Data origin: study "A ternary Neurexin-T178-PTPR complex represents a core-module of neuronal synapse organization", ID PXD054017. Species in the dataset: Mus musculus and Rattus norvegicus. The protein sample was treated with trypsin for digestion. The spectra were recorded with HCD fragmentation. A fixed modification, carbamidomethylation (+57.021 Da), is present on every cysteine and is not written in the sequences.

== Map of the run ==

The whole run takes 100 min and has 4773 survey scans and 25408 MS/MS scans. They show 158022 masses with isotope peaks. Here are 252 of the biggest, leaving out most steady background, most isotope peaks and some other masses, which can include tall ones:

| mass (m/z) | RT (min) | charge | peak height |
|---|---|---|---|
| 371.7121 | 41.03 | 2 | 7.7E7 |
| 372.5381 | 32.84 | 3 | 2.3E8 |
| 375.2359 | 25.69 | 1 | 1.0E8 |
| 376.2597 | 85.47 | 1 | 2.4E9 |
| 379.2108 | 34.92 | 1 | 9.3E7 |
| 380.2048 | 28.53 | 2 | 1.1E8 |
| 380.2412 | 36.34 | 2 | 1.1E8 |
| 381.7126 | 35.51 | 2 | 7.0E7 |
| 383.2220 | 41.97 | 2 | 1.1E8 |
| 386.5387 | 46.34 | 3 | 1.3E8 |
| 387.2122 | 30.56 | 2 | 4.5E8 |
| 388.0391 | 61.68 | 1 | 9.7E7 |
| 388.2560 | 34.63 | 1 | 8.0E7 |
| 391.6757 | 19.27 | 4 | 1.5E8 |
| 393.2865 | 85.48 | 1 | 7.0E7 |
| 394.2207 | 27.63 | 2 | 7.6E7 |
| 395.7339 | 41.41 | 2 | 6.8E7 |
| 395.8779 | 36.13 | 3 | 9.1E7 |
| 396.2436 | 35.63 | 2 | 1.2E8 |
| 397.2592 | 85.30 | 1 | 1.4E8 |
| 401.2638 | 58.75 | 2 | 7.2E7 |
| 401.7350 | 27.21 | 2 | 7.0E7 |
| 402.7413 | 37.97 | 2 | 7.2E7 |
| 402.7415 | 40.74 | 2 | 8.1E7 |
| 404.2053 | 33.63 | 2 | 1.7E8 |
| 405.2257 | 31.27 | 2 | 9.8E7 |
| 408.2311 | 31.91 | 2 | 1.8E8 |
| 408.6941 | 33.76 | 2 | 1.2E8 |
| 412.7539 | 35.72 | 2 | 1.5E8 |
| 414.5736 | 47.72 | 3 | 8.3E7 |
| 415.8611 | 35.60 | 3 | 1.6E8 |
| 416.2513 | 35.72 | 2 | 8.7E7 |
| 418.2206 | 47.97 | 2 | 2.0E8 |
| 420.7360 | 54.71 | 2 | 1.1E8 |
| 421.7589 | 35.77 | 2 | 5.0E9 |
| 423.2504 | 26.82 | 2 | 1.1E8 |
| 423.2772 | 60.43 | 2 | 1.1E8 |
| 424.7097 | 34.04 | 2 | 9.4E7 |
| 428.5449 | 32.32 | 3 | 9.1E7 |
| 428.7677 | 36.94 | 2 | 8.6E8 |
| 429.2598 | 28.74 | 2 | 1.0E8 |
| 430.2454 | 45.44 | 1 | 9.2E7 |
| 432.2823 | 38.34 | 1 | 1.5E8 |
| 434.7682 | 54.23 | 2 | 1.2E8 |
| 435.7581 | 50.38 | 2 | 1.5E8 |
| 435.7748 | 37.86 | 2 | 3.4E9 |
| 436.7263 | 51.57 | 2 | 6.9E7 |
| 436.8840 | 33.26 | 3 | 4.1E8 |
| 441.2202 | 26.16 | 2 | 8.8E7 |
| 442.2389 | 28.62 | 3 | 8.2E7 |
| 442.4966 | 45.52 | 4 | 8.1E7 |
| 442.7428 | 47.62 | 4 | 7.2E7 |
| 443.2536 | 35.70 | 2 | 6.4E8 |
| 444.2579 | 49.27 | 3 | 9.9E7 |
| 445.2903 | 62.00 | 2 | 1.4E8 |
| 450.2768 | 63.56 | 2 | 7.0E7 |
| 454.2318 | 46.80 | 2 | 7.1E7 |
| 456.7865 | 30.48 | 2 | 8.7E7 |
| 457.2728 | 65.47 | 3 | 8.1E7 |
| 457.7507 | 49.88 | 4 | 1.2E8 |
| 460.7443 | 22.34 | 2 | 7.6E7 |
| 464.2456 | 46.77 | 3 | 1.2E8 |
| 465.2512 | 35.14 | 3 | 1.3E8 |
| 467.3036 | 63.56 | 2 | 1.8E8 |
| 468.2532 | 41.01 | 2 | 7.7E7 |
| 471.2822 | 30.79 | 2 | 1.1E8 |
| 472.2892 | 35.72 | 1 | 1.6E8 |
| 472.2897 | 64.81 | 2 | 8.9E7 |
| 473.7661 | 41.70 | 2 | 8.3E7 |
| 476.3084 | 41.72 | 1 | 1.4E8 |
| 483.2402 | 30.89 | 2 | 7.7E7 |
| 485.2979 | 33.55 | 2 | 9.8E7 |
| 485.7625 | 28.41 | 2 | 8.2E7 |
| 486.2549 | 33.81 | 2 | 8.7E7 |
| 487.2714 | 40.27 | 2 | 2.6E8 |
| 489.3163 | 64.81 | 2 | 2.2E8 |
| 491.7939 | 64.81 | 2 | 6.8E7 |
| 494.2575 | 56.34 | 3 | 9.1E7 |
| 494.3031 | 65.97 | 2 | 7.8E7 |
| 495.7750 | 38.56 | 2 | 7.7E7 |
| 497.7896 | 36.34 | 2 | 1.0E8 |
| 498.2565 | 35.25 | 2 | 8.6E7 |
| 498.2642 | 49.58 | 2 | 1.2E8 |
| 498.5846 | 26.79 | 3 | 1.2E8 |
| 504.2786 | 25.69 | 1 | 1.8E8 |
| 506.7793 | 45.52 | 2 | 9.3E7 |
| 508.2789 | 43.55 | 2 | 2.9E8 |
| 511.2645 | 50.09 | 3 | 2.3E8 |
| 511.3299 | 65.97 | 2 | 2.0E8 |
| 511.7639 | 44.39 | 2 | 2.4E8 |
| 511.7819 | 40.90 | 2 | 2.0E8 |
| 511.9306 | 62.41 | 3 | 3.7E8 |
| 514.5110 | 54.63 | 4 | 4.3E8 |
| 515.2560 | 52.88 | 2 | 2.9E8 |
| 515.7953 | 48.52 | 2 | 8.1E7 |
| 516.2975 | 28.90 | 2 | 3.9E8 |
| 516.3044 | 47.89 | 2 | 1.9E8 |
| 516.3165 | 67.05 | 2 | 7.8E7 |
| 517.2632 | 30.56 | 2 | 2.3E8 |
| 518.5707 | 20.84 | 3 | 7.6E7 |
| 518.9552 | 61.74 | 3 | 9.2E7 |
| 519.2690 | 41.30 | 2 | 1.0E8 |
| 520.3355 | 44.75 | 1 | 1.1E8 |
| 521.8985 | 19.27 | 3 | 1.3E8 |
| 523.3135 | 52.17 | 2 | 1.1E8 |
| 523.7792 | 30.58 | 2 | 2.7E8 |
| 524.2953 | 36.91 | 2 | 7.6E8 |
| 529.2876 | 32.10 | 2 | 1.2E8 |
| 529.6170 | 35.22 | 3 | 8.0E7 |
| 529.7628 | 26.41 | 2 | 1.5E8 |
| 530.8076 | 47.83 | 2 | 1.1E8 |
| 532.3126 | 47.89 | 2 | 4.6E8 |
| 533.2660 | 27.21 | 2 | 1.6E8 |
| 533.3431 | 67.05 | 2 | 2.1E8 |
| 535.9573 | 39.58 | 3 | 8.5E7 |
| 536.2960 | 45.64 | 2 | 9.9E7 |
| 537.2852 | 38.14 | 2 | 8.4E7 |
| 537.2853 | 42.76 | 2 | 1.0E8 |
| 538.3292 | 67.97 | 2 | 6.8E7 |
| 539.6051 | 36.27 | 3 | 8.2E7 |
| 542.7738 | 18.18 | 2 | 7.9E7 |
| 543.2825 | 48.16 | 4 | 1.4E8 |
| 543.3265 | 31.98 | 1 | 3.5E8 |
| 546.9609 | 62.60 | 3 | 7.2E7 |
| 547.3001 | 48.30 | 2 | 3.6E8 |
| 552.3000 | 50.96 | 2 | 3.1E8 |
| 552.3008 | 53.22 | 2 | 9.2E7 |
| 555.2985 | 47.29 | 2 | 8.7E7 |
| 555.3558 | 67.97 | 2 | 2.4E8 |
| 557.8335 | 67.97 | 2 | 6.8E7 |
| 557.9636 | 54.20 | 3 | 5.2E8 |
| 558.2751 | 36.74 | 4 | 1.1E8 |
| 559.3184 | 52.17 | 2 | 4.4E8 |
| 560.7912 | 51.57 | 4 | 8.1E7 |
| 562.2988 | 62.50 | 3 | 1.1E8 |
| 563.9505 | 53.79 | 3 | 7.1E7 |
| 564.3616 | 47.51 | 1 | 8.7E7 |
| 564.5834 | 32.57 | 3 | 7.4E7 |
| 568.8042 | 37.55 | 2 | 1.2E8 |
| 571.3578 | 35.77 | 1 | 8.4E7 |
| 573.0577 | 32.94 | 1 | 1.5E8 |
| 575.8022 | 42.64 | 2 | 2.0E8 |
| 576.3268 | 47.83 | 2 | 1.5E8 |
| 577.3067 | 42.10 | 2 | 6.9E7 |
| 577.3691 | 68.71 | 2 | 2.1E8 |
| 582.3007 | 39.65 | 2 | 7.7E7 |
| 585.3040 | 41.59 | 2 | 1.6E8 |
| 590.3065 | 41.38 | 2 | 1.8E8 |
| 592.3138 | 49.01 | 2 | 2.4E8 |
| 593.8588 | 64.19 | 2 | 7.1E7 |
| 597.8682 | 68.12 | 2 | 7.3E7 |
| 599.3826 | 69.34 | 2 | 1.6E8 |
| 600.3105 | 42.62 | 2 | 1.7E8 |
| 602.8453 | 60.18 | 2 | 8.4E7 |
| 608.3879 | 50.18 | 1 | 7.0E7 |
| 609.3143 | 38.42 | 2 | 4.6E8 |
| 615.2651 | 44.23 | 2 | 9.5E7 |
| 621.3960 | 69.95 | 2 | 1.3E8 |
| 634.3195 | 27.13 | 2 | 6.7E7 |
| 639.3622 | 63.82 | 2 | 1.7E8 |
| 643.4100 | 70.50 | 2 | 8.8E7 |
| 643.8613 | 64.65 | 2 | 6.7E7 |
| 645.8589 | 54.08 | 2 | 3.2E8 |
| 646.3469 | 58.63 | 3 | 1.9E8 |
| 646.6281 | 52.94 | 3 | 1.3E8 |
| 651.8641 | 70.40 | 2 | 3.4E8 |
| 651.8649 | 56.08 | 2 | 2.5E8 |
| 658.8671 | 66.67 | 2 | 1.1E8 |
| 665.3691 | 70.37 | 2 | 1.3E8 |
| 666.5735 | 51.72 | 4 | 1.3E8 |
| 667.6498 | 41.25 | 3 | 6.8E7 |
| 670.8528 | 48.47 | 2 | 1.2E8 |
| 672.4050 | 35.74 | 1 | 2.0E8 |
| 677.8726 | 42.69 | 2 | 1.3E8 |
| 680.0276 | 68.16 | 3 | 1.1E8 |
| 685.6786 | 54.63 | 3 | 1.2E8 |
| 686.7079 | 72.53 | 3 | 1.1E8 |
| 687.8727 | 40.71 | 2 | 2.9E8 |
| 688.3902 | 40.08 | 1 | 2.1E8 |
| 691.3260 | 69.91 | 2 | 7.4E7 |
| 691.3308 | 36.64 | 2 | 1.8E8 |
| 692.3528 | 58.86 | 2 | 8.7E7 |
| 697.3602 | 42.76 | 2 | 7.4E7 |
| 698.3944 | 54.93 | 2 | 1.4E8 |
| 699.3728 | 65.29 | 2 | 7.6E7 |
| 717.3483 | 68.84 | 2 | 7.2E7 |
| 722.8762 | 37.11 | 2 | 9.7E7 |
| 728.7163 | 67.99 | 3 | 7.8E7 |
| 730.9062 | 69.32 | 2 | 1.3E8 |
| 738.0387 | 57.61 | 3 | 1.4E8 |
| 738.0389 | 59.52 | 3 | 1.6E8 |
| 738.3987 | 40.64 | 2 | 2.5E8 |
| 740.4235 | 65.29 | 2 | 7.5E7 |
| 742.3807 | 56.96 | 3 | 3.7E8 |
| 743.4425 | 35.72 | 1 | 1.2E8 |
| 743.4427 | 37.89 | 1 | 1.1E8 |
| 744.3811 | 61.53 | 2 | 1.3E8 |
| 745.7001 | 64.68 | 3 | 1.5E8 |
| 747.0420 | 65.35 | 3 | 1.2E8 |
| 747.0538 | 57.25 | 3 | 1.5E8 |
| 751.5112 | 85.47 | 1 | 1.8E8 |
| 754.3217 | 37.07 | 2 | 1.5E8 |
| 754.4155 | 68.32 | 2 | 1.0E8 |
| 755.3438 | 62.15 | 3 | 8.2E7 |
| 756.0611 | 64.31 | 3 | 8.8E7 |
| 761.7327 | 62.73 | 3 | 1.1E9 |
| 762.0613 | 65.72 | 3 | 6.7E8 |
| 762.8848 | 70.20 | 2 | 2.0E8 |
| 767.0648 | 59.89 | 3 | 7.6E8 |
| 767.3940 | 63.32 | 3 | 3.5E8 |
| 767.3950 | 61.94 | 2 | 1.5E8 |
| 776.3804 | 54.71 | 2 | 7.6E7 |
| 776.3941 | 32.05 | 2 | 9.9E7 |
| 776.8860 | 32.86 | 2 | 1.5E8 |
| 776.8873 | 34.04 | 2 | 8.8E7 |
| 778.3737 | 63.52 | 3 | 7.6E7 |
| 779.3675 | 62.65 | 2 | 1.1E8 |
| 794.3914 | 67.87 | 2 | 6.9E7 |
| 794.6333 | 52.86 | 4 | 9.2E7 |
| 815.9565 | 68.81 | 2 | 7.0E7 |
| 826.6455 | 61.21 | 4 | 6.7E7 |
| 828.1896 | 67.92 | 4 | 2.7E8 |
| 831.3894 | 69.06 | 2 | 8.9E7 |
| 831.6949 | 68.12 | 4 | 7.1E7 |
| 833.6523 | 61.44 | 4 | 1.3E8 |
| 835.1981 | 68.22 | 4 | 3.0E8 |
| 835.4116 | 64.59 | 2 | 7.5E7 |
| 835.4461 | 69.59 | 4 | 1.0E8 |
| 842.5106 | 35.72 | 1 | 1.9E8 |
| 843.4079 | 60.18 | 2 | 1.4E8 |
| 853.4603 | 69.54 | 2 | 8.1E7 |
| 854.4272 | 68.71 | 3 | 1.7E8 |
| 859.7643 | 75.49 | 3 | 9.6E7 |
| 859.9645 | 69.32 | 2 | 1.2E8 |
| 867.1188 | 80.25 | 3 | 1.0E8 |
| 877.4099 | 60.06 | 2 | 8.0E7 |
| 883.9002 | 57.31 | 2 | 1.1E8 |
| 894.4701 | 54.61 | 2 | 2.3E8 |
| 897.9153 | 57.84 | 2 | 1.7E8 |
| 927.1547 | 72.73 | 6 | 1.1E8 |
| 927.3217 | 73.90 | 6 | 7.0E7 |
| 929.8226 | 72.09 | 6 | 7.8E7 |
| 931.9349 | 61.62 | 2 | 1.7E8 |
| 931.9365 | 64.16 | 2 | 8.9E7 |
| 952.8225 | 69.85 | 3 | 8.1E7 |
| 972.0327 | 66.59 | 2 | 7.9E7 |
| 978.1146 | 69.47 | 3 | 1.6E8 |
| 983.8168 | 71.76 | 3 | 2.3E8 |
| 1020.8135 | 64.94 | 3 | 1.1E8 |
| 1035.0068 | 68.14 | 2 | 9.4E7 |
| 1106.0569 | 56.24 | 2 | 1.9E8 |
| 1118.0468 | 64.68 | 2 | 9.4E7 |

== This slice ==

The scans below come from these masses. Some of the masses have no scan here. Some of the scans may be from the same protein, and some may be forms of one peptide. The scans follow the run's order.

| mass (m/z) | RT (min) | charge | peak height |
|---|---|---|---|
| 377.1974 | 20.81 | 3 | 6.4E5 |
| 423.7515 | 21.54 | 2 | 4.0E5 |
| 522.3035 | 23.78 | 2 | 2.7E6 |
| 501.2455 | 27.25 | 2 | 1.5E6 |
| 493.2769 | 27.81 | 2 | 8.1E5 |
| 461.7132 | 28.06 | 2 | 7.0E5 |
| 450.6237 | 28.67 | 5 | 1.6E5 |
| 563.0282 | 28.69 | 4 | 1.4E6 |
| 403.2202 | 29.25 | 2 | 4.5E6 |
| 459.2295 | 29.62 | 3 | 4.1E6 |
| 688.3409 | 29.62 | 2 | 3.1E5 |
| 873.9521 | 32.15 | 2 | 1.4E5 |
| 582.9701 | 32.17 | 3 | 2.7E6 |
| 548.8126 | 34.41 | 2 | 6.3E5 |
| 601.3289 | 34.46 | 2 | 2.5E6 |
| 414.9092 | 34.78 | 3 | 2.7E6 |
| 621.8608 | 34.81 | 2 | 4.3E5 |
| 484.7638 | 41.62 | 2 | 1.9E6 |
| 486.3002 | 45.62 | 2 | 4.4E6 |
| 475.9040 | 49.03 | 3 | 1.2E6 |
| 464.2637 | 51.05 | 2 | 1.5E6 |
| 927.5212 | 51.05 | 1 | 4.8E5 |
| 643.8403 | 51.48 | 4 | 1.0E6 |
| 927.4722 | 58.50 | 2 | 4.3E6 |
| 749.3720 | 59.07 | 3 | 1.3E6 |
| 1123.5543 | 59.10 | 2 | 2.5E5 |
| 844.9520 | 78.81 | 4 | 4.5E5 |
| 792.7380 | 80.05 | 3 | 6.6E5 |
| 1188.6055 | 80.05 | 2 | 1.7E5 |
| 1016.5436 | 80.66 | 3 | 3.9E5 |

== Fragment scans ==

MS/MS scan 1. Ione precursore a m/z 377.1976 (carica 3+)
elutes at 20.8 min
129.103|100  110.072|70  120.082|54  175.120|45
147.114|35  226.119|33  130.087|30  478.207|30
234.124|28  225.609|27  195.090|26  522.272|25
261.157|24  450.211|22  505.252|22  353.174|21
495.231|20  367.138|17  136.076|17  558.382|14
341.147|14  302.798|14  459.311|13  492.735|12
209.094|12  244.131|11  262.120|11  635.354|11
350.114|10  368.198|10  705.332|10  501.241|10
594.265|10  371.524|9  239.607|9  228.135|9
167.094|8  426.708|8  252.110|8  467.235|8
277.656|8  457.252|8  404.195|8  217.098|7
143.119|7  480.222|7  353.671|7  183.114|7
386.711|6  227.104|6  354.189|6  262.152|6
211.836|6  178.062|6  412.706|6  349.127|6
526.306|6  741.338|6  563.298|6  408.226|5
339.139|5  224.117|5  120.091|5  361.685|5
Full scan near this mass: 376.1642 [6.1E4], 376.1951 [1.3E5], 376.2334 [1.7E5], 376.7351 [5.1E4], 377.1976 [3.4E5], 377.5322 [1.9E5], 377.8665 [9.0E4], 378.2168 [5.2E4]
Explained peaks: 129.103 [y1-H2O] | 110.072 [Imm-H] | 120.082 [Imm-F] | 147.114 [y1] | 226.119 [b2-H2O] | 130.087 [y1-NH3] | 478.207 [b4-NH3] | 234.124 [internal NF-CO] | 522.272 [y4] | 261.157 [y2] | 353.174 [b6-NH3++] | 495.231 [b4] | 367.138 [internal DNH] | 341.147 [b3-NH3] | 492.735 [y8-NH3++] | 244.131 [b2] | 262.120 [internal NF] | 635.354 [y5] | 705.332 [b6-NH3] | 501.241 [y8++] | 371.524 [precursor-NH3+++] | 239.607 [b4-NH3++] | 228.135 [internal LN] | 426.708 [b7-NH3++] | 252.110 [internal NH] | 467.235 [a4] | 480.222 [internal DNHL] | 386.711 [y6++] | 227.104 [b2-NH3] | 408.226 [y3] | 224.117 [internal NH-CO] | 361.685 [b6++]
Sequence: KDNHLNFNK
Estimated confidence: secure
Could also be: none found

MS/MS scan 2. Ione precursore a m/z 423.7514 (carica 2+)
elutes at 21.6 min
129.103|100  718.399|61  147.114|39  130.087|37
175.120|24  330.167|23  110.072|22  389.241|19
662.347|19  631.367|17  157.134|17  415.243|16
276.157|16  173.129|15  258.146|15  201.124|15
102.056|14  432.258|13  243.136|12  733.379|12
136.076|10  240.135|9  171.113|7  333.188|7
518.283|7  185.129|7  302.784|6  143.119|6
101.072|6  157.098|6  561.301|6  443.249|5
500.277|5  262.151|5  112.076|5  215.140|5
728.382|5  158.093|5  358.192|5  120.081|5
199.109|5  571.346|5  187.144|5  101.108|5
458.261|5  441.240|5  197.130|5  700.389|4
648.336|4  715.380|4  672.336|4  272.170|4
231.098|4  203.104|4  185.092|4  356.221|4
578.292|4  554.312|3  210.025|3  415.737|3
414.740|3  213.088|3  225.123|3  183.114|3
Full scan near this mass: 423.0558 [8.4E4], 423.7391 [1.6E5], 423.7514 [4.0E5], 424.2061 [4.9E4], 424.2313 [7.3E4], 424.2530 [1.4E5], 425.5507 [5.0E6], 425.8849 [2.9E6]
Explained peaks: 129.103 [y1-H2O] | 718.399 [y6] | 147.114 [y1] | 130.087 [y1-NH3] | 330.167 [internal SLE] | 389.241 [y3] | 631.367 [y5] | 276.157 [y2] | 258.146 [y2-H2O] | 102.056 [Imm-E] | 518.283 [y4] | 443.249 [internal SLEL] | 500.277 [y4-H2O] | 199.109 [b2-NH3] | 571.346 [b5] | 101.108 [a1] | 458.261 [b4] | 441.240 [b4-NH3] | 700.389 [b6] | 356.221 [internal LEL]
Sequence: KSLELEK
Estimated confidence: secure
Could also be: none found

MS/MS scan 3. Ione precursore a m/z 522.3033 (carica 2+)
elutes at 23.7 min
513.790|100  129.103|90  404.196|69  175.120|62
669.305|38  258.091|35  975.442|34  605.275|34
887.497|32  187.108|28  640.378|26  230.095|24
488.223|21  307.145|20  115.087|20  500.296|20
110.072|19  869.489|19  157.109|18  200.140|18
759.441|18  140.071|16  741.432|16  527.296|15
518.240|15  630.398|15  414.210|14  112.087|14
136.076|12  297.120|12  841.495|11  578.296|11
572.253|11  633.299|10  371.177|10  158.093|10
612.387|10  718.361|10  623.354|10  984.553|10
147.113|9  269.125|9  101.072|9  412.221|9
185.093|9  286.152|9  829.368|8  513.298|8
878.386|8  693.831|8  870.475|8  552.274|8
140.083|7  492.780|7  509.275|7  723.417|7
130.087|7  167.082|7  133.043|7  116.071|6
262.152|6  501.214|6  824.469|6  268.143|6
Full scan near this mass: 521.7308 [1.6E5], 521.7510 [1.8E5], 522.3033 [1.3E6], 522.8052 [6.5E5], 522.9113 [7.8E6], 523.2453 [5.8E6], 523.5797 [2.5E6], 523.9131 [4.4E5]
Explained peaks: 513.790 [precursor-NH3++] | 175.120 [y1] | 887.497 [y7] | 640.378 [b5] | 869.489 [b7] | 157.109 [y1-H2O] | 759.441 [y6] | 741.432 [b6] | 527.296 [b4] | 630.398 [y5] | 414.210 [b3] | 112.087 [Imm-R-NH3] | 841.495 [a7] | 158.093 [y1-NH3] | 612.387 [y5-H2O] | 623.354 [b5-NH3] | 101.072 [Imm-Q] | 286.152 [y2-NH3] | 513.298 [precursor-H2O++] | 870.475 [y7-NH3] | 723.417 [b6-H2O] | 268.143 [b2-NH3]
Sequence: RQELLTQR
Estimated confidence: secure
Could also be: none found

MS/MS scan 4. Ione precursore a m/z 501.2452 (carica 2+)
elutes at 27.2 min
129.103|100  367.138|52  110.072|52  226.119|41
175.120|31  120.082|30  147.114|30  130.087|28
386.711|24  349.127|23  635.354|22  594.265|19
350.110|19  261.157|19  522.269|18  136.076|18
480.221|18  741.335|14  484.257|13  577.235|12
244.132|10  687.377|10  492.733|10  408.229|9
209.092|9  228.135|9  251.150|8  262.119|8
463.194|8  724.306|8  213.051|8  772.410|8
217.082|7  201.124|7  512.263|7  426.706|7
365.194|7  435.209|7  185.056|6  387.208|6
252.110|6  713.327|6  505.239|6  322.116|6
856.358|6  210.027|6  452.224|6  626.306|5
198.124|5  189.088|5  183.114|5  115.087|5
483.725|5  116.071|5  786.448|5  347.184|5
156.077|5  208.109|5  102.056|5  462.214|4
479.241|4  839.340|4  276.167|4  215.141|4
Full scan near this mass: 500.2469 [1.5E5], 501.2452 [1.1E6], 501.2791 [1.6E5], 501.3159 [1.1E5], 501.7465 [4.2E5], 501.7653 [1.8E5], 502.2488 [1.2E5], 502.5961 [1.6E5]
Relative to scan 1, this peptide measures about 128.10 Da lighter. Recurring here: scan 1's y1, y2, y3, y4, y5 and y6++. Moved by the same mass: that scan's b4 to 367.138 (b3 here).
Explained peaks: 129.103 [y1-H2O] | 367.138 [b3] | 110.072 [Imm-H] | 120.082 [Imm-F] | 147.114 [y1] | 130.087 [y1-NH3] | 386.711 [y6++] | 349.127 [b3-H2O] | 635.354 [y5] | 594.265 [b5] | 350.110 [b3-NH3] | 261.157 [y2] | 522.269 [y4] | 480.221 [b4] | 741.335 [b6] | 577.235 [b5-NH3] | 244.132 [y2-NH3] | 492.733 [precursor-NH3++] | 408.229 [y3] | 228.135 [internal LN] | 251.150 [internal HL] | 262.119 [internal NF] | 463.194 [b4-NH3] | 724.306 [b6-NH3] | 213.051 [b2-NH3] | 772.410 [y6] | 512.263 [internal HLNF] | 365.194 [internal NHL] | 252.110 [internal NH] | 505.239 [y4-NH3] | 452.224 [a4] | 462.214 [b4-H2O] | 479.241 [internal NHLN]
Sequence: DNHLNFNK
Estimated confidence: secure
Could also be: none found

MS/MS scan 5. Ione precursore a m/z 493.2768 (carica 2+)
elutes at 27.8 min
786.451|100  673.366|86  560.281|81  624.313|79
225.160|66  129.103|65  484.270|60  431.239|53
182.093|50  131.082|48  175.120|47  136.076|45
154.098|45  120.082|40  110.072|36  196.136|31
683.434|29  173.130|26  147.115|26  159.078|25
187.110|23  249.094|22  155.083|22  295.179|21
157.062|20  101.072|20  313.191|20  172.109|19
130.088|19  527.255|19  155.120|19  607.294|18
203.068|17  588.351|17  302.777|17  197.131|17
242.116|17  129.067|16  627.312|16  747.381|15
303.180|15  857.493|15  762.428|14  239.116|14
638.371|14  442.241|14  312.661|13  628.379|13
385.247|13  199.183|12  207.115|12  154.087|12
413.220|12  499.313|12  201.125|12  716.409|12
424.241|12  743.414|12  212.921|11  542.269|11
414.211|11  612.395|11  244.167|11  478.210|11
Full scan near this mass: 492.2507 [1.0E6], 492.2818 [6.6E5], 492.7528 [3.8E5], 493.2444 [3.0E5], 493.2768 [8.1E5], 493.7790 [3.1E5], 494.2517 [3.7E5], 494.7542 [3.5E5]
Explained peaks: 786.451 [y6] | 673.366 [y5] | 560.281 [y4] | 484.270 [precursor-H2O++] | 431.239 [y3] | 182.093 [b2-H2O] | 175.120 [y1] | 295.179 [b3-H2O] | 101.072 [a1] | 313.191 [b3] | 172.109 [a2] | 303.180 [y2] | 857.493 [y7] | 542.269 [y4-H2O] | 414.211 [y3-NH3]
Sequence: QALLEQQR
Estimated confidence: secure
Could also be: none found

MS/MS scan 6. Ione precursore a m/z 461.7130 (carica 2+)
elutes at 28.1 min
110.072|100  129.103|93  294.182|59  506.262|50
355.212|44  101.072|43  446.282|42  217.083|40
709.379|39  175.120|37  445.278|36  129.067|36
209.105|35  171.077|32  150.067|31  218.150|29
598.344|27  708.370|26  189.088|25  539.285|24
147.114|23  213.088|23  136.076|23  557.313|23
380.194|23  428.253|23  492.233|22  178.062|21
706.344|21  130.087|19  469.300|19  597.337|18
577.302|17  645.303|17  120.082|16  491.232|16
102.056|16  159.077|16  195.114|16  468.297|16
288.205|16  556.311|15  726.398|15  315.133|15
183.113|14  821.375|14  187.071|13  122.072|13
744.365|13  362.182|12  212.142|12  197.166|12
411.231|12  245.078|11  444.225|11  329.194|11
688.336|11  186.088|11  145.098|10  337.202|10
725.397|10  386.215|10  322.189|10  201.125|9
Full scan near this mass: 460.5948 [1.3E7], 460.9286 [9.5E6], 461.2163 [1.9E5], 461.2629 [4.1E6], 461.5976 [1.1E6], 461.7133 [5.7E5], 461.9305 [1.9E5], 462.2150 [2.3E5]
Explained peaks: 129.103 [y1-H2O] | 294.182 [y2] | 506.262 [y4] | 217.083 [b2] | 189.088 [a2] | 147.114 [y1] | 706.344 [y6] | 130.087 [y1-NH3] | 577.302 [y5] | 120.082 [Imm-F] | 102.056 [Imm-E] | 821.375 [y7] | 688.336 [y6-H2O]
Sequence: TDEAPDFK
Estimated confidence: secure
Could also be: none found
Likely interfering peptide: KLDAQVQELHAK (3+, m/z 460.59): 218.150 [y2] | 355.212 [y3] | 428.253 [b4] | 468.297 [y4] | 556.311 [b5] | 597.337 [y5] | 725.397 [y6]

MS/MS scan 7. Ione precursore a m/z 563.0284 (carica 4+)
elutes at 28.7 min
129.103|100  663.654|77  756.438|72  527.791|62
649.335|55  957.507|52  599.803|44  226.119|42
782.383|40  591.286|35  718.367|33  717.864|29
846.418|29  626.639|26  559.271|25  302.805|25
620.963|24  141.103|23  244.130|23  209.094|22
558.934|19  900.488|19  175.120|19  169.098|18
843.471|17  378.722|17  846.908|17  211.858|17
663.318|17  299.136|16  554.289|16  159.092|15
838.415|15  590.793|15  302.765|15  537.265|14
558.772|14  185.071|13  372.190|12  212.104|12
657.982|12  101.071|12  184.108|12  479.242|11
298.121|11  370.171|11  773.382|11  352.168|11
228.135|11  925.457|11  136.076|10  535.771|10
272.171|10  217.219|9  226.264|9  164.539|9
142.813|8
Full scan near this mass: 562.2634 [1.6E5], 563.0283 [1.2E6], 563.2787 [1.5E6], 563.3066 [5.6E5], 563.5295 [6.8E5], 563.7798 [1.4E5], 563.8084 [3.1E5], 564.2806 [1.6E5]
Explained peaks: 649.335 [y10++] | 599.803 [y9++] | 226.119 [b2-H2O] | 782.383 [y12++] | 591.286 [y9-NH3++] | 718.367 [y11++ iso1] | 717.864 [y11++] | 846.418 [y13++] | 626.639 [y14+++] | 244.130 [b2] | 175.120 [y1] | 159.092 [Imm-W] | 590.793 [y9-H2O++] | 558.772 [precursor-NH3++++] | 372.190 [b3] | 101.071 [Imm-Q] | 773.382 [y12-H2O++] | 925.457 [y7-NH3] | 535.771 [y8++] | 272.171 [y2]
Sequence: DKQWQEHVQQEEQQRPR
Estimated confidence: secure
Could also be: none found

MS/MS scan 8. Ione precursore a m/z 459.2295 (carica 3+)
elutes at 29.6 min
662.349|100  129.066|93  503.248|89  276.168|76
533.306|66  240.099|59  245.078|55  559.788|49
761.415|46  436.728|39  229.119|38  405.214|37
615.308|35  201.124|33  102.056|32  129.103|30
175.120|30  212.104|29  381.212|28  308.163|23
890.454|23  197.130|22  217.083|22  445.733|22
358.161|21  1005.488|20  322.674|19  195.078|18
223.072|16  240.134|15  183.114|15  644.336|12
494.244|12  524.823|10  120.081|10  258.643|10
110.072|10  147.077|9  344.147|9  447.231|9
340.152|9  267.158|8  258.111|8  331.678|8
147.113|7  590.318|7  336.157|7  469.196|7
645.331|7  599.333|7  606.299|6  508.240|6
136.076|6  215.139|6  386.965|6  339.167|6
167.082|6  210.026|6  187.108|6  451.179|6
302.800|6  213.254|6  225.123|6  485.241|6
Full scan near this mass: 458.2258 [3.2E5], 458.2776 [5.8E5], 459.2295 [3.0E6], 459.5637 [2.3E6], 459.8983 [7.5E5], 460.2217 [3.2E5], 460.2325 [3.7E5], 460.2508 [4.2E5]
Explained peaks: 662.349 [y5] | 503.248 [y8++] | 276.168 [y2] | 533.306 [y4] | 240.099 [b2-H2O] | 245.078 [internal DE] | 559.788 [y9++] | 761.415 [y6] | 436.728 [y7-H2O++] | 229.119 [internal LD] | 405.214 [y3] | 615.308 [y10-NH3++] | 201.124 [internal LD-CO] | 102.056 [a1] | 175.120 [y1] | 381.212 [y6++] | 890.454 [y7] | 217.083 [internal DE-CO] | 445.733 [y7++] | 358.161 [internal LDE] | 1005.488 [y8] | 322.674 [y5-H2O++] | 644.336 [y5-H2O] | 494.244 [y8-H2O++] | 258.643 [y4-NH3++] | 344.147 [internal DEV] | 340.152 [internal LDE-H2O] | 267.158 [y4++] | 258.111 [b2] | 331.678 [y5++] | 469.196 [b4-NH3] | 645.331 [y5-NH3]
Sequence: EQLDEVEKETR
Estimated confidence: secure
Could also be: none found

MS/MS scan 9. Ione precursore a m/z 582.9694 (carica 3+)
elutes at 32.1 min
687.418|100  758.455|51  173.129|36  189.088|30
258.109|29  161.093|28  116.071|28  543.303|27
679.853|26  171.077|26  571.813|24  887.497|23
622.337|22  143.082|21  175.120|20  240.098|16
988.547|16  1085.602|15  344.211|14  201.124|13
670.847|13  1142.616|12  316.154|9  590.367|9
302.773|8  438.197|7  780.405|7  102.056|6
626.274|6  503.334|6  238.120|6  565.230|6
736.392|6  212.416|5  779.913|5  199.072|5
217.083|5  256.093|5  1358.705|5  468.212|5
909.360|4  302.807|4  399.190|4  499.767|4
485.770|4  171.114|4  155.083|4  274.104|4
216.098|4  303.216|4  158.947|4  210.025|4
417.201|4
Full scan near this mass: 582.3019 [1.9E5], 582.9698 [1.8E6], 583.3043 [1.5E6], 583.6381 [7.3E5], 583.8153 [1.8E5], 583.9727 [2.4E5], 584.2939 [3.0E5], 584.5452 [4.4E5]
Explained peaks: 687.418 [y6] | 758.455 [y7] | 173.129 [internal SI-CO] | 189.088 [b2] | 258.109 [b3-H2O] | 161.093 [a2] | 543.303 [y10++] | 679.853 [y13++] | 171.077 [b2-H2O] | 571.813 [y11++] | 887.497 [y8] | 622.337 [y12++] | 175.120 [y1] | 988.547 [y9] | 1085.602 [y10] | 344.211 [y6++] | 201.124 [internal SI] | 670.847 [y13-H2O++] | 1142.616 [y11] | 316.154 [internal SID] | 590.367 [y5] | 102.056 [Imm-E] | 503.334 [y4] | 736.392 [y14++] | 779.913 [y15++] | 199.072 [internal DT-H2O] | 217.083 [internal DT] | 256.093 [internal DTG-H2O] | 1358.705 [y13] | 399.190 [internal PTEA] | 485.770 [y9-H2O++] | 155.083 [internal GP] | 274.104 [internal DTG] | 303.216 [y2] | 417.201 [internal TSID]
Sequence: STSIDTGPTEAPSSLKR
Estimated confidence: secure
Could also be: none found

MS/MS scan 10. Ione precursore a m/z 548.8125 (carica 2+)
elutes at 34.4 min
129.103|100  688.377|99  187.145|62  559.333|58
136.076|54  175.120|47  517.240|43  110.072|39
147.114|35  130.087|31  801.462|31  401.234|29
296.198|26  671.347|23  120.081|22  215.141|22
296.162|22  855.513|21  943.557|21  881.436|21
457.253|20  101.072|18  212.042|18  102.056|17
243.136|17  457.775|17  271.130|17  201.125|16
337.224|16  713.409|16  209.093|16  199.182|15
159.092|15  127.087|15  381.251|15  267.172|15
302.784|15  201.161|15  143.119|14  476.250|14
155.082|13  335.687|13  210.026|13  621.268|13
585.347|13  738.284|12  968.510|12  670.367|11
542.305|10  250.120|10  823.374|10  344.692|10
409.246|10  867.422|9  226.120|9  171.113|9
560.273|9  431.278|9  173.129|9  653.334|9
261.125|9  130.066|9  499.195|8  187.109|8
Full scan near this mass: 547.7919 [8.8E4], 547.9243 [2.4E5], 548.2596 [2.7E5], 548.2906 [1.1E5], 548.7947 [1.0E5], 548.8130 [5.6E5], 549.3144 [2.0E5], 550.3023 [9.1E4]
Explained peaks: 129.103 [y1-H2O] | 688.377 [y5] | 559.333 [y4] | 147.114 [y1] | 130.087 [y1-NH3] | 801.462 [y6] | 401.234 [y6++] | 671.347 [y5-NH3] | 296.162 [b3] | 101.072 [Imm-Q] | 102.056 [Imm-E] | 457.775 [y7++] | 381.251 [a4] | 155.082 [a2] | 335.687 [y5-H2O++] | 670.367 [y5-H2O] | 542.305 [y4-NH3] | 344.692 [y5++] | 409.246 [b4] | 431.278 [y3]
Sequence: (pyro)-QALLEQQRK
Estimated confidence: secure
Could also be: none found

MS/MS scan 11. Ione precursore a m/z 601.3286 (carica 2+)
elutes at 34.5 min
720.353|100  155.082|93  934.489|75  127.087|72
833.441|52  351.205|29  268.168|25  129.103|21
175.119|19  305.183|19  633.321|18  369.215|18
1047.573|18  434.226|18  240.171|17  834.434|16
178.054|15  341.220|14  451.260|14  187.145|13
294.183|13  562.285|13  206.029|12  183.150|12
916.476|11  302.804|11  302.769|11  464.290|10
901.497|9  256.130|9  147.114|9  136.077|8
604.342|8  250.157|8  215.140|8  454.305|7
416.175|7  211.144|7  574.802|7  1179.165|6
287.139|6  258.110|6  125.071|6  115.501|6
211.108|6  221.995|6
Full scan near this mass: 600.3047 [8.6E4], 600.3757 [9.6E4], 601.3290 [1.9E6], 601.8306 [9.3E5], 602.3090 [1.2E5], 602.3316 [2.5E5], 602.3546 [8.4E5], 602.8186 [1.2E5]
Explained peaks: 720.353 [y7] | 155.082 [b2] | 934.489 [y9] | 127.087 [a2] | 833.441 [y8] | 351.205 [b4-H2O] | 268.168 [b3] | 129.103 [y1-H2O] | 305.183 [y3] | 633.321 [y6] | 369.215 [b4] | 1047.573 [y10] | 434.226 [y4] | 240.171 [a3] | 341.220 [a4] | 187.145 [internal LT-CO] | 562.285 [y5] | 183.150 [internal PL-CO] | 916.476 [y9-H2O] | 464.290 [b5-H2O] | 147.114 [y1] | 250.157 [b3-H2O] | 215.140 [internal LT] | 211.144 [internal PL] | 287.139 [internal SAQ] | 258.110 [internal QE]
Sequence: GPLTISAQESAK
Estimated confidence: secure
Could also be: none found

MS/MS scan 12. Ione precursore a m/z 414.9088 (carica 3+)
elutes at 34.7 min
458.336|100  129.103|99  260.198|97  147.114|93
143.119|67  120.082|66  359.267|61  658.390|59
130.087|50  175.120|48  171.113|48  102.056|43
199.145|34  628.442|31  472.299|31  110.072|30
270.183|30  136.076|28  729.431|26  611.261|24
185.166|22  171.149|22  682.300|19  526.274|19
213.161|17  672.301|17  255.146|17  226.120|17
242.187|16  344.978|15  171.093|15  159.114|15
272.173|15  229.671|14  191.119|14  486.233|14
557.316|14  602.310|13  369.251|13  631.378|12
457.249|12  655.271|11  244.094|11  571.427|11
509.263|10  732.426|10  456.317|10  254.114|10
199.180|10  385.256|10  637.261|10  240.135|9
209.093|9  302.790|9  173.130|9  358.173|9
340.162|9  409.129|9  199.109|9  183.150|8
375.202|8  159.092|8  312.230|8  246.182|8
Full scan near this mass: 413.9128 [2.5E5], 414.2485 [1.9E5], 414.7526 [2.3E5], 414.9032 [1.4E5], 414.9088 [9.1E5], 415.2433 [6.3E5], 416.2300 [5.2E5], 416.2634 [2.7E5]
Explained peaks: 458.336 [y4] | 129.103 [y1-H2O] | 260.198 [y2] | 147.114 [y1] | 359.267 [y3] | 130.087 [y1-NH3] | 102.056 [Imm-E] | 628.442 [y6] | 270.183 [internal GIV] | 672.301 [b6] | 226.120 [b2-NH3] | 242.187 [y2-H2O] | 229.671 [y4++] | 486.233 [b4] | 369.251 [internal GIVV] | 655.271 [b6-NH3] | 358.173 [b3] | 340.162 [b3-H2O] | 312.230 [internal IVV]
Sequence: NKDQEGIVVLK
Estimated confidence: secure
Could also be: none found

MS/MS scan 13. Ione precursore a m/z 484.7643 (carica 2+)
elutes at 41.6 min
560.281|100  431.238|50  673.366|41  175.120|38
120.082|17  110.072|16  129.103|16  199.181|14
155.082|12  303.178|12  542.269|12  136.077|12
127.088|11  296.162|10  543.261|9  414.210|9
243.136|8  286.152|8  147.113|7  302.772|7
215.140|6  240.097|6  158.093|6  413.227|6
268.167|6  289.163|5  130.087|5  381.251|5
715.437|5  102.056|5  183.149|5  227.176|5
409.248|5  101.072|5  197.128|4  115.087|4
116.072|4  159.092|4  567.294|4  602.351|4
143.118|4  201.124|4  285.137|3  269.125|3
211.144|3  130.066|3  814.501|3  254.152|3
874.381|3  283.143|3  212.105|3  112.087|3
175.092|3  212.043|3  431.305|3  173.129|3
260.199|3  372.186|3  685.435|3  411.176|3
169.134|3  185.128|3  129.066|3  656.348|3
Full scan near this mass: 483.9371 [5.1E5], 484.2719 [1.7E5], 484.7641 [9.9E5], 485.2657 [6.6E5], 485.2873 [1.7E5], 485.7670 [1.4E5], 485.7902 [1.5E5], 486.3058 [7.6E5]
Compared with scan 5, the neutral mass is about 17.02 Da lighter. The peaks in common include that scan's y1, y2, y3, y4 and y5. Moved by the same mass: that scan's b3 to 296.162.
Explained peaks: 560.281 [y4] | 431.238 [y3] | 673.366 [y5] | 175.120 [y1] | 199.181 [internal LL-CO] | 155.082 [a2] | 303.178 [y2] | 542.269 [y4-H2O] | 296.162 [b3] | 414.210 [y3-NH3] | 243.136 [internal LE] | 286.152 [y2-NH3] | 215.140 [internal LE-CO] | 158.093 [y1-NH3] | 413.227 [y3-H2O] | 268.167 [a3] | 381.251 [a4] | 102.056 [Imm-E] | 227.176 [internal LL] | 409.248 [b4] | 101.072 [Imm-Q] | 112.087 [Imm-R-NH3] | 185.128 [internal AL]
Sequence: (pyro)-QALLEQQR
Estimated confidence: secure
Could also be: none found

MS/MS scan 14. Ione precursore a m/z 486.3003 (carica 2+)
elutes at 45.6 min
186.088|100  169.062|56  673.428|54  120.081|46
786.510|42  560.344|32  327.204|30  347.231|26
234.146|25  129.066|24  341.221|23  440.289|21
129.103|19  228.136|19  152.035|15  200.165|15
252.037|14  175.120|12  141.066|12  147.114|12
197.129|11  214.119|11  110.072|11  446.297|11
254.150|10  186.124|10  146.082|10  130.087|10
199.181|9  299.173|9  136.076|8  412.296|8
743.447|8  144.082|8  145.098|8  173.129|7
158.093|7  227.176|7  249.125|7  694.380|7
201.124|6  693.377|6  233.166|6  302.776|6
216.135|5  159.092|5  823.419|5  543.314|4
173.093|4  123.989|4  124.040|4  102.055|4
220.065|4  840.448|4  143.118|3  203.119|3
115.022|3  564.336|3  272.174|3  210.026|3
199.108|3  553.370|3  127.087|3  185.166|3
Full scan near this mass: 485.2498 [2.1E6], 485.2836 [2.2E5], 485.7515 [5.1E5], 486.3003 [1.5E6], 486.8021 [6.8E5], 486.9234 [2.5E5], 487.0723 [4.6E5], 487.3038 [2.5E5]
Explained peaks: 186.088 [b2] | 169.062 [b2-NH3] | 673.428 [y6] | 786.510 [y7] | 560.344 [y5] | 327.204 [internal INV] | 347.231 [y3] | 234.146 [y2] | 341.221 [internal IIN] | 440.289 [internal IINV] | 129.103 [y1-H2O] | 228.136 [internal IN] | 147.114 [y1] | 214.119 [internal NV] | 446.297 [y4] | 186.124 [internal NV-CO] | 130.087 [y1-NH3] | 199.181 [internal II-CO] | 299.173 [b3] | 173.129 [internal LS-CO] | 158.093 [a2] | 227.176 [internal II] | 201.124 [internal LS] | 216.135 [y2-H2O] | 543.314 [y5-NH3]
Sequence: GQIINVLSK
Estimated confidence: secure
Could also be: none found

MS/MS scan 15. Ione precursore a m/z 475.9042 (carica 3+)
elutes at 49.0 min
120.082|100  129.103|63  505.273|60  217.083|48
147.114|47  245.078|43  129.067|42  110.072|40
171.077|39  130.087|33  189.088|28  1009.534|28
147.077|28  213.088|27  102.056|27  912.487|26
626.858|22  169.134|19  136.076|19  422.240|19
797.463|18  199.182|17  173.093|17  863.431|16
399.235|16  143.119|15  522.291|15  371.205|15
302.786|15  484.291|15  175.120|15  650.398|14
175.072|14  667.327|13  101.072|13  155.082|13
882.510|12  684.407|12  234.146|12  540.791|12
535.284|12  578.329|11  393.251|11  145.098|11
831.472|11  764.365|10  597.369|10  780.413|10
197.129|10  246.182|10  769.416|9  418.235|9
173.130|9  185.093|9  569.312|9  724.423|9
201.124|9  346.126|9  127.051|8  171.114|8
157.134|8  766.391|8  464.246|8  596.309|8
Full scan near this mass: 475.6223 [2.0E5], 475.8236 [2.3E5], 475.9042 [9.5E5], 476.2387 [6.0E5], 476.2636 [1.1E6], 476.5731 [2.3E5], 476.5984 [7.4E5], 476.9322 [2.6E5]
Compared with scan 6, the neutral mass is about 503.28 Da heavier. Recurring here: scan 6's b2 and y1. Shifted by that mass: that scan's y2 to 797.463 (y6 here), y4 to 1009.534 (y8 here).
Explained peaks: 120.082 [Imm-F] | 129.103 [y1-H2O] | 505.273 [y8++] | 217.083 [b2] | 147.114 [y1] | 130.087 [y1-NH3] | 189.088 [a2] | 1009.534 [y8] | 102.056 [Imm-E] | 912.487 [y7] | 797.463 [y6] | 399.235 [y6++] | 522.291 [y4] | 540.791 [y9++] | 393.251 [y3] | 764.365 [internal PDFKEF] | 197.129 [y3++] | 246.182 [y2] | 346.126 [b3] | 596.309 [y10-H2O++]
Sequence: TDEAPDFKEFVK
Estimated confidence: secure
Could also be: none found
Likely interfering peptide: SSPPVQFSLLHSK (3+, m/z 476.26): 175.072 [b2] | 234.146 [y2] | 371.205 [y3] | 484.291 [y4] | 684.407 [y6] | 831.472 [y7]

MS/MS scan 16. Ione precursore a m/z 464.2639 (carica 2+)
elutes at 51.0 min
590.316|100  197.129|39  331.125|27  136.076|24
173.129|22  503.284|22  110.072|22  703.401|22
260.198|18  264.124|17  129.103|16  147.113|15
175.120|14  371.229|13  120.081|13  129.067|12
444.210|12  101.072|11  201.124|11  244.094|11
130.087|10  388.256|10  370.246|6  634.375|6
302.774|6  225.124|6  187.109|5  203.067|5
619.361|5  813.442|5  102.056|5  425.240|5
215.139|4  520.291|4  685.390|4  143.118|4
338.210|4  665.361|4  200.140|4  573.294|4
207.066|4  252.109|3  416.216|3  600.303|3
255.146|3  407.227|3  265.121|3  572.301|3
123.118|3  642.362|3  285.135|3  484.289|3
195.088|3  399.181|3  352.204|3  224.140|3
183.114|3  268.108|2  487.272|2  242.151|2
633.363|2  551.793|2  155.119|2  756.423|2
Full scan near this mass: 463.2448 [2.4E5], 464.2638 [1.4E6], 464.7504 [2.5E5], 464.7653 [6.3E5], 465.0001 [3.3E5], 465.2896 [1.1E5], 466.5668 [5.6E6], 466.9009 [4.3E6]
Explained peaks: 590.316 [y5] | 197.129 [a2] | 331.125 [internal SDQ] | 173.129 [internal LS-CO] | 503.284 [y4] | 703.401 [y6] | 260.198 [y2] | 129.103 [y1-H2O] | 147.113 [y1] | 371.229 [y3-NH3] | 444.210 [internal LSDQ] | 101.072 [Imm-Q] | 201.124 [internal LS] | 244.094 [internal DQ] | 130.087 [y1-NH3] | 388.256 [y3] | 370.246 [y3-H2O] | 225.124 [b2] | 203.067 [internal SD] | 425.240 [b4] | 685.390 [y6-H2O] | 338.210 [b3] | 573.294 [y5-NH3] | 407.227 [b4-H2O] | 572.301 [y5-H2O] | 352.204 [y6++] | 183.114 [internal LS-H2O] | 242.151 [internal QL]
Sequence: (pyro)-QILSDQLK
Estimated confidence: secure
Could also be: none found

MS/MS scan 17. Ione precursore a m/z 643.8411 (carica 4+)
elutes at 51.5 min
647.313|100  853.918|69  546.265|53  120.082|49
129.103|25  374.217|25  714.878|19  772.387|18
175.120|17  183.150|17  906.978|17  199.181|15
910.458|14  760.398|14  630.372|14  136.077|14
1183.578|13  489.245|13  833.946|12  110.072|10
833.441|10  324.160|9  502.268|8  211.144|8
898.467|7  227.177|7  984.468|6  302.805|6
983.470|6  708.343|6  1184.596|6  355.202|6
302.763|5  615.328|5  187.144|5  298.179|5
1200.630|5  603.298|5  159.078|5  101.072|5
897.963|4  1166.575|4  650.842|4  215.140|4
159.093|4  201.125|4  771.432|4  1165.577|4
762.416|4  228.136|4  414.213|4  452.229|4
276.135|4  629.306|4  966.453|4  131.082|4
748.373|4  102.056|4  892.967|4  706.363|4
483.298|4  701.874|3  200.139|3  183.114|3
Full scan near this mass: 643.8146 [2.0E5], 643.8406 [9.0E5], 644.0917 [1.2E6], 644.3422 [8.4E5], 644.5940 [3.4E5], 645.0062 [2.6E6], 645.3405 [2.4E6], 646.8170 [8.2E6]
Explained peaks: 647.313 [y6] | 546.265 [y5] | 120.082 [Imm-F] | 374.217 [y3] | 175.120 [y1] | 183.150 [internal PI-CO] | 906.978 [b16++] | 760.398 [y7] | 1183.578 [b10] | 489.245 [y4] | 833.946 [b15++ iso1] | 110.072 [Imm-H] | 833.441 [b15++] | 324.160 [y6++] | 502.268 [internal PISGF] | 211.144 [internal PI] | 898.467 [b16-NH3++] | 984.468 [b8 iso1] | 983.470 [b8] | 708.343 [b6] | 355.202 [internal PISG] | 187.144 [internal IT-CO] | 298.179 [internal PIS] | 159.078 [internal TG] | 101.072 [Imm-Q] | 897.963 [b16-H2O++] | 1166.575 [b10-NH3] | 215.140 [internal IT] | 201.125 [internal SL] | 1165.577 [b10-H2O] | 452.229 [b4] | 276.135 [internal QF] | 629.306 [y6-H2O] | 966.453 [b8-NH3] | 131.082 [internal TG-CO] | 200.139 [b2] | 183.114 [b2-NH3]
Sequence: AKHDQQFQSLKPISGFITGDQAR
Estimated confidence: secure
Could also be: none found

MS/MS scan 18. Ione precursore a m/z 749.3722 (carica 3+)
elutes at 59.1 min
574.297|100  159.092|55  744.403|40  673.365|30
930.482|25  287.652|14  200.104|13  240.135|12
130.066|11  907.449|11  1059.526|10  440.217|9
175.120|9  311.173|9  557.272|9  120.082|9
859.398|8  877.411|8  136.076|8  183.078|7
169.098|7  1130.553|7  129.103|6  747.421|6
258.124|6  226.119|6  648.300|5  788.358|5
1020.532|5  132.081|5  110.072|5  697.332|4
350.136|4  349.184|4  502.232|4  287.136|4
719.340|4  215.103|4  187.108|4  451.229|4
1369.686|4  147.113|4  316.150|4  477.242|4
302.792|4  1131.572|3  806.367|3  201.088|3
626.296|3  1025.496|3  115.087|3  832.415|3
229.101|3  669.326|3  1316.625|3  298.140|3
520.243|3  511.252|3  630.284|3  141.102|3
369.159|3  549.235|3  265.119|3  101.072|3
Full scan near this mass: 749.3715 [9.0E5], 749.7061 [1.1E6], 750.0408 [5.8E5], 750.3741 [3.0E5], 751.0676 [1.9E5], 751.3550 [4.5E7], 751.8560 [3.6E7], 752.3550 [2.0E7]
Explained peaks: 574.297 [y5] | 159.092 [Imm-W] | 744.403 [y7] | 673.365 [y6] | 930.482 [y8] | 287.652 [y5++] | 200.104 [b2] | 240.135 [internal APA] | 1059.526 [y9] | 440.217 [internal PAAAE] | 175.120 [y1] | 311.173 [internal APAA] | 557.272 [y5-NH3] | 120.082 [Imm-F] | 859.398 [b9-H2O] | 877.411 [b9] | 183.078 [b2-NH3] | 169.098 [internal AP] | 1130.553 [y10] | 258.124 [internal WA] | 226.119 [internal PQ] | 648.300 [b6] | 788.358 [b8-H2O] | 350.136 [internal SFD] | 349.184 [y3] | 287.136 [b3] | 719.340 [b7] | 215.103 [internal DV] | 187.108 [internal DV-CO] | 1369.686 [y13] | 477.242 [y4] | 806.367 [b8] | 201.088 [internal AE] | 626.296 [internal PAAAEW] | 1316.625 [b14] | 141.102 [internal AP-CO] | 549.235 [b5] | 101.072 [Imm-Q]
Sequence: AQSFDVASAPAAAEWAVPQSSR
Estimated confidence: secure
Could also be: none found

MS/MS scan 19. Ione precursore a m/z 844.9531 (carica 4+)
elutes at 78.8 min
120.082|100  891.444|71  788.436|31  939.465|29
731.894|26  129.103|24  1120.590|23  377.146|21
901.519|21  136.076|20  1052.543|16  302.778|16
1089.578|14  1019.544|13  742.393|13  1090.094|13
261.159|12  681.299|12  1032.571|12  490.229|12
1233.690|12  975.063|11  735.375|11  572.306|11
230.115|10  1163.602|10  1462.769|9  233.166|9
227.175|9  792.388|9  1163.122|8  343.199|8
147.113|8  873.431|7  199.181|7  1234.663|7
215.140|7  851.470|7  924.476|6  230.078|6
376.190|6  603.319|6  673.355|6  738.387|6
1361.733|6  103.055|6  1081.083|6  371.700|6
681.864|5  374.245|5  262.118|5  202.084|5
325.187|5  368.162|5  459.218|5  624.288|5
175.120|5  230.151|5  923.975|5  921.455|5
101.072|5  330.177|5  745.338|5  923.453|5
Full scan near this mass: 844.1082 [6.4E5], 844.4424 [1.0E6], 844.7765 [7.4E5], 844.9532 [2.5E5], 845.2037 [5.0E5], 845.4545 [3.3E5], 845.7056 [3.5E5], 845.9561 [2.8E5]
Explained peaks: 120.082 [Imm-F] | 891.444 [y9] | 788.436 [y15++] | 939.465 [b8] | 731.894 [y14++] | 129.103 [y1-H2O] | 1120.590 [y11] | 377.146 [internal FND] | 901.519 [y17++] | 136.076 [Imm-Y] | 1052.543 [b9] | 1089.578 [y20++] | 1019.544 [y10] | 261.159 [internal FL] | 681.299 [y7] | 1032.571 [y19++] | 490.229 [internal LFND] | 1233.690 [y12] | 975.063 [y18++] | 735.375 [b6] | 572.306 [b5] | 230.115 [b4++] | 1462.769 [y14] | 233.166 [internal FL-CO] | 227.175 [internal LL] | 792.388 [b7] | 1163.122 [y21++] | 343.199 [internal LTQ] | 147.113 [y1] | 873.431 [y9-H2O] | 199.181 [internal LL-CO] | 1234.663 [b21-H2O++] | 215.140 [internal LT] | 230.078 [internal ND] | 376.190 [internal DFL] | 1361.733 [y13] | 1081.083 [y20-NH3++] | 374.245 [internal FLL] | 262.118 [internal FN] | 202.084 [b2] | 325.187 [internal LTQ-H2O] | 368.162 [internal YGF] | 459.218 [b4] | 624.288 [y6] | 230.151 [internal TK] | 921.455 [b8-H2O] | 101.072 [Imm-Q] | 330.177 [b3]
Sequence: SNKELYGFLFNDFLLLTQITKPLGSSSTDK
Estimated confidence: secure
Could also be: none found

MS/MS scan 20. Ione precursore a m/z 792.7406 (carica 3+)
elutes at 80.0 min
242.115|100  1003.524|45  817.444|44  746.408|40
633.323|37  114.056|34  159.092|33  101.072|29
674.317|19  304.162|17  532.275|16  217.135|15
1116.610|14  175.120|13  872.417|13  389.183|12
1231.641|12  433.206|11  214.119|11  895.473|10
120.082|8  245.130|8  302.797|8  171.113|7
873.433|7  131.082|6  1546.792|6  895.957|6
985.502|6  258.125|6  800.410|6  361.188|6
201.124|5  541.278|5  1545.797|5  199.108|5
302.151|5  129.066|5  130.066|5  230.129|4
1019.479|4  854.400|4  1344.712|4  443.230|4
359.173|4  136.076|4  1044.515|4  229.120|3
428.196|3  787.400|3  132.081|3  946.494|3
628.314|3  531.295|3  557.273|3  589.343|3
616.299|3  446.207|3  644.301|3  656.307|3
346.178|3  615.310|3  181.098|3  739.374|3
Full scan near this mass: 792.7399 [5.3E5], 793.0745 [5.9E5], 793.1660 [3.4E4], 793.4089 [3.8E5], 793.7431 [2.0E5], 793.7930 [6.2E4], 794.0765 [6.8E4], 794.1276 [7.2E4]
Explained peaks: 242.115 [b2] | 1003.524 [y8] | 817.444 [y7] | 746.408 [y6] | 633.323 [y5] | 114.056 [b1] | 159.092 [Imm-W] | 101.072 [Imm-Q] | 304.162 [y2] | 532.275 [y4] | 217.135 [internal FP-CO] | 1116.610 [y9] | 175.120 [y1] | 389.183 [b3] | 1231.641 [y10] | 433.206 [y3] | 214.119 [a2] | 120.082 [Imm-F] | 245.130 [internal FP] | 171.113 [internal PT-CO] | 1546.792 [y14 iso1] | 258.125 [y4-NH3++] | 361.188 [a3] | 201.124 [internal SL] | 1545.797 [y14] | 199.108 [internal PT] | 302.151 [internal PFG] | 1344.712 [y11] | 443.230 [internal FPTP] | 359.173 [internal PFGG] | 229.120 [internal LD] | 557.273 [internal PTPFGG] | 616.299 [y5-NH3] | 446.207 [internal PFGGS] | 346.178 [internal FPT] | 615.310 [y5-H2O] | 181.098 [internal PT-H2O]
Sequence: (ac)-AQFPTPFGGSLDIWAITVEER
Estimated confidence: secure
Could also be: none found

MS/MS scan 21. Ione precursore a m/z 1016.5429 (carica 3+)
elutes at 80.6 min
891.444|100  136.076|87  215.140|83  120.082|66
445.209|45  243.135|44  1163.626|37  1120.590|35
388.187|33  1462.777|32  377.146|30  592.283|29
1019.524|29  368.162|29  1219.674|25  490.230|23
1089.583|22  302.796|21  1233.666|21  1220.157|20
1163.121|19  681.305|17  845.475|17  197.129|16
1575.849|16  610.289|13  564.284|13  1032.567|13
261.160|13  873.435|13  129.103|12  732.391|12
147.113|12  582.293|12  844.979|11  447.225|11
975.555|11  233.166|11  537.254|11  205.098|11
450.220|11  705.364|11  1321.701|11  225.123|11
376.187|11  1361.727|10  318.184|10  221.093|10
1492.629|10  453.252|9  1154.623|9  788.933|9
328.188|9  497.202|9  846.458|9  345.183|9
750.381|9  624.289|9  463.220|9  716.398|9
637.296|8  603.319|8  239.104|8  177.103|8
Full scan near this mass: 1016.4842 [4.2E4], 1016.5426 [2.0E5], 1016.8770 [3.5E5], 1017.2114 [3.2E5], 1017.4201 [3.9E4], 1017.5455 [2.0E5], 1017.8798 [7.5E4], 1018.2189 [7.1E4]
Against scan 19, this peptide measures about 329.18 Da lighter. The peaks in common include scan 19's y9, y11, y12, y13, y14, y19++, y20++ and y21++. Moved by the same mass: that scan's b5 to 243.135 (b2 here), b7 to 463.220 (b4 here), b8 to 610.289 (b5 here).
Explained peaks: 891.444 [y9] | 136.076 [Imm-Y] | 215.140 [a2] | 120.082 [Imm-F] | 445.209 [b4-H2O] | 243.135 [b2] | 1163.626 [y21++ iso1] | 1120.590 [y11] | 388.187 [b3-H2O] | 1462.777 [y14] | 377.146 [internal FND] | 592.283 [b5-H2O] | 368.162 [internal YGF] | 1219.674 [y22++] | 490.230 [internal LFND] | 1089.583 [y20++] | 1233.666 [y12] | 1163.121 [y21++] | 681.305 [y7] | 845.475 [y16++ iso1] | 1575.849 [y15] | 610.289 [b5] | 1032.567 [y19++] | 261.160 [internal FL] | 873.435 [y9-H2O] | 129.103 [y1-H2O] | 147.113 [y1] | 582.293 [a5] | 844.979 [y16++] | 233.166 [internal FL-CO] | 537.254 [y5] | 205.098 [internal GF] | 450.220 [y4] | 705.364 [b6-H2O] | 1321.701 [y24++] | 225.123 [b2-H2O] | 376.187 [internal DFL] | 1361.727 [y13] | 318.184 [internal GFL] | 221.093 [internal YG] | 624.289 [y6] | 463.220 [b4] | 177.103 [internal GF-CO]
Sequence: ELYGFLFNDFLLLTQITKPLGSSSTDK
Estimated confidence: secure
Could also be: none found

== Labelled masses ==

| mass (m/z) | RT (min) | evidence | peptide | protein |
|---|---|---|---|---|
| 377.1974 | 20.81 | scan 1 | KDNHLNFNK | Itsn1 |
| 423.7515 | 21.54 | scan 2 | KSLELEK | Itsn1 |
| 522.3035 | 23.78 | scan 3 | RQELLTQR | Itsn1 |
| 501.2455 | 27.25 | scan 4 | DNHLNFNK | Itsn1 |
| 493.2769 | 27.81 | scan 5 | QALLEQQR | Itsn1 |
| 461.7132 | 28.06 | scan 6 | TDEAPDFK | Itsn1 |
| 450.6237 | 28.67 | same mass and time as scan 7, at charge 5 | DKQWQEHVQQEEQQRPR | Itsn1 |
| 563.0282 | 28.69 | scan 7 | DKQWQEHVQQEEQQRPR | Itsn1 |
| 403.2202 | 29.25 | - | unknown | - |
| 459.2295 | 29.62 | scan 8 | EQLDEVEKETR | Itsn1 |
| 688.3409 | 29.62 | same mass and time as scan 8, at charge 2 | EQLDEVEKETR | Itsn1 |
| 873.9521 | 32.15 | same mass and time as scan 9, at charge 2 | STSIDTGPTEAPSSLKR | Itsn1 |
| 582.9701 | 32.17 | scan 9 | STSIDTGPTEAPSSLKR | Itsn1 |
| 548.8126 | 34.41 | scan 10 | (pyro)-QALLEQQRK | Itsn1 |
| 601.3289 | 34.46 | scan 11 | GPLTISAQESAK | Itsn1 |
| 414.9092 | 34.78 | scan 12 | NKDQEGIVVLK | Itsn1 |
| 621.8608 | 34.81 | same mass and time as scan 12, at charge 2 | NKDQEGIVVLK | Itsn1 |
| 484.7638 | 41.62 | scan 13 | (pyro)-QALLEQQR | Itsn1 |
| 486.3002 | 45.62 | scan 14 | GQIINVLSK | Itsn1 |
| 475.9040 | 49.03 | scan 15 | TDEAPDFKEFVK | Itsn1 |
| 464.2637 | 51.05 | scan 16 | (pyro)-QILSDQLK | Itsn1 |
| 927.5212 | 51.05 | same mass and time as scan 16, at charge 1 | (pyro)-QILSDQLK | Itsn1 |
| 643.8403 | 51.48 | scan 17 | AKHDQQFQSLKPISGFITGDQAR | Itsn1 |
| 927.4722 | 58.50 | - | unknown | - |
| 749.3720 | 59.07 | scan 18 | AQSFDVASAPAAAEWAVPQSSR | Itsn1 |
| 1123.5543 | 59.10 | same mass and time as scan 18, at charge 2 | AQSFDVASAPAAAEWAVPQSSR | Itsn1 |
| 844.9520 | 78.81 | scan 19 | SNKELYGFLFNDFLLLTQITKPLGSSSTDK | Itsn1 |
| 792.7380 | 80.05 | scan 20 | (ac)-AQFPTPFGGSLDIWAITVEER | Itsn1 |
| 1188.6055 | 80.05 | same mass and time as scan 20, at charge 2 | (ac)-AQFPTPFGGSLDIWAITVEER | Itsn1 |
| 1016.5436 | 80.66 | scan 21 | ELYGFLFNDFLLLTQITKPLGSSSTDK | Itsn1 |

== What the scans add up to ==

- Scans 1, 2, 3, 4, 5, 6, 7, 8, 9, 10, 11, 12, 13, 14, 15, 16, 17, 18, 19, 20 and 21: 20 peptides of Intersectin-1 (Itsn1, Q9WVE9, Rattus norvegicus). These scans cover residues 2-45, 201-222, 369-377, 453-471, 545-552, 583-593, 637-643, 656-672, 727-738, 920-928, 968-984, 1171-1179, 1339-1350 and 1466-1495 of its 1713 residues.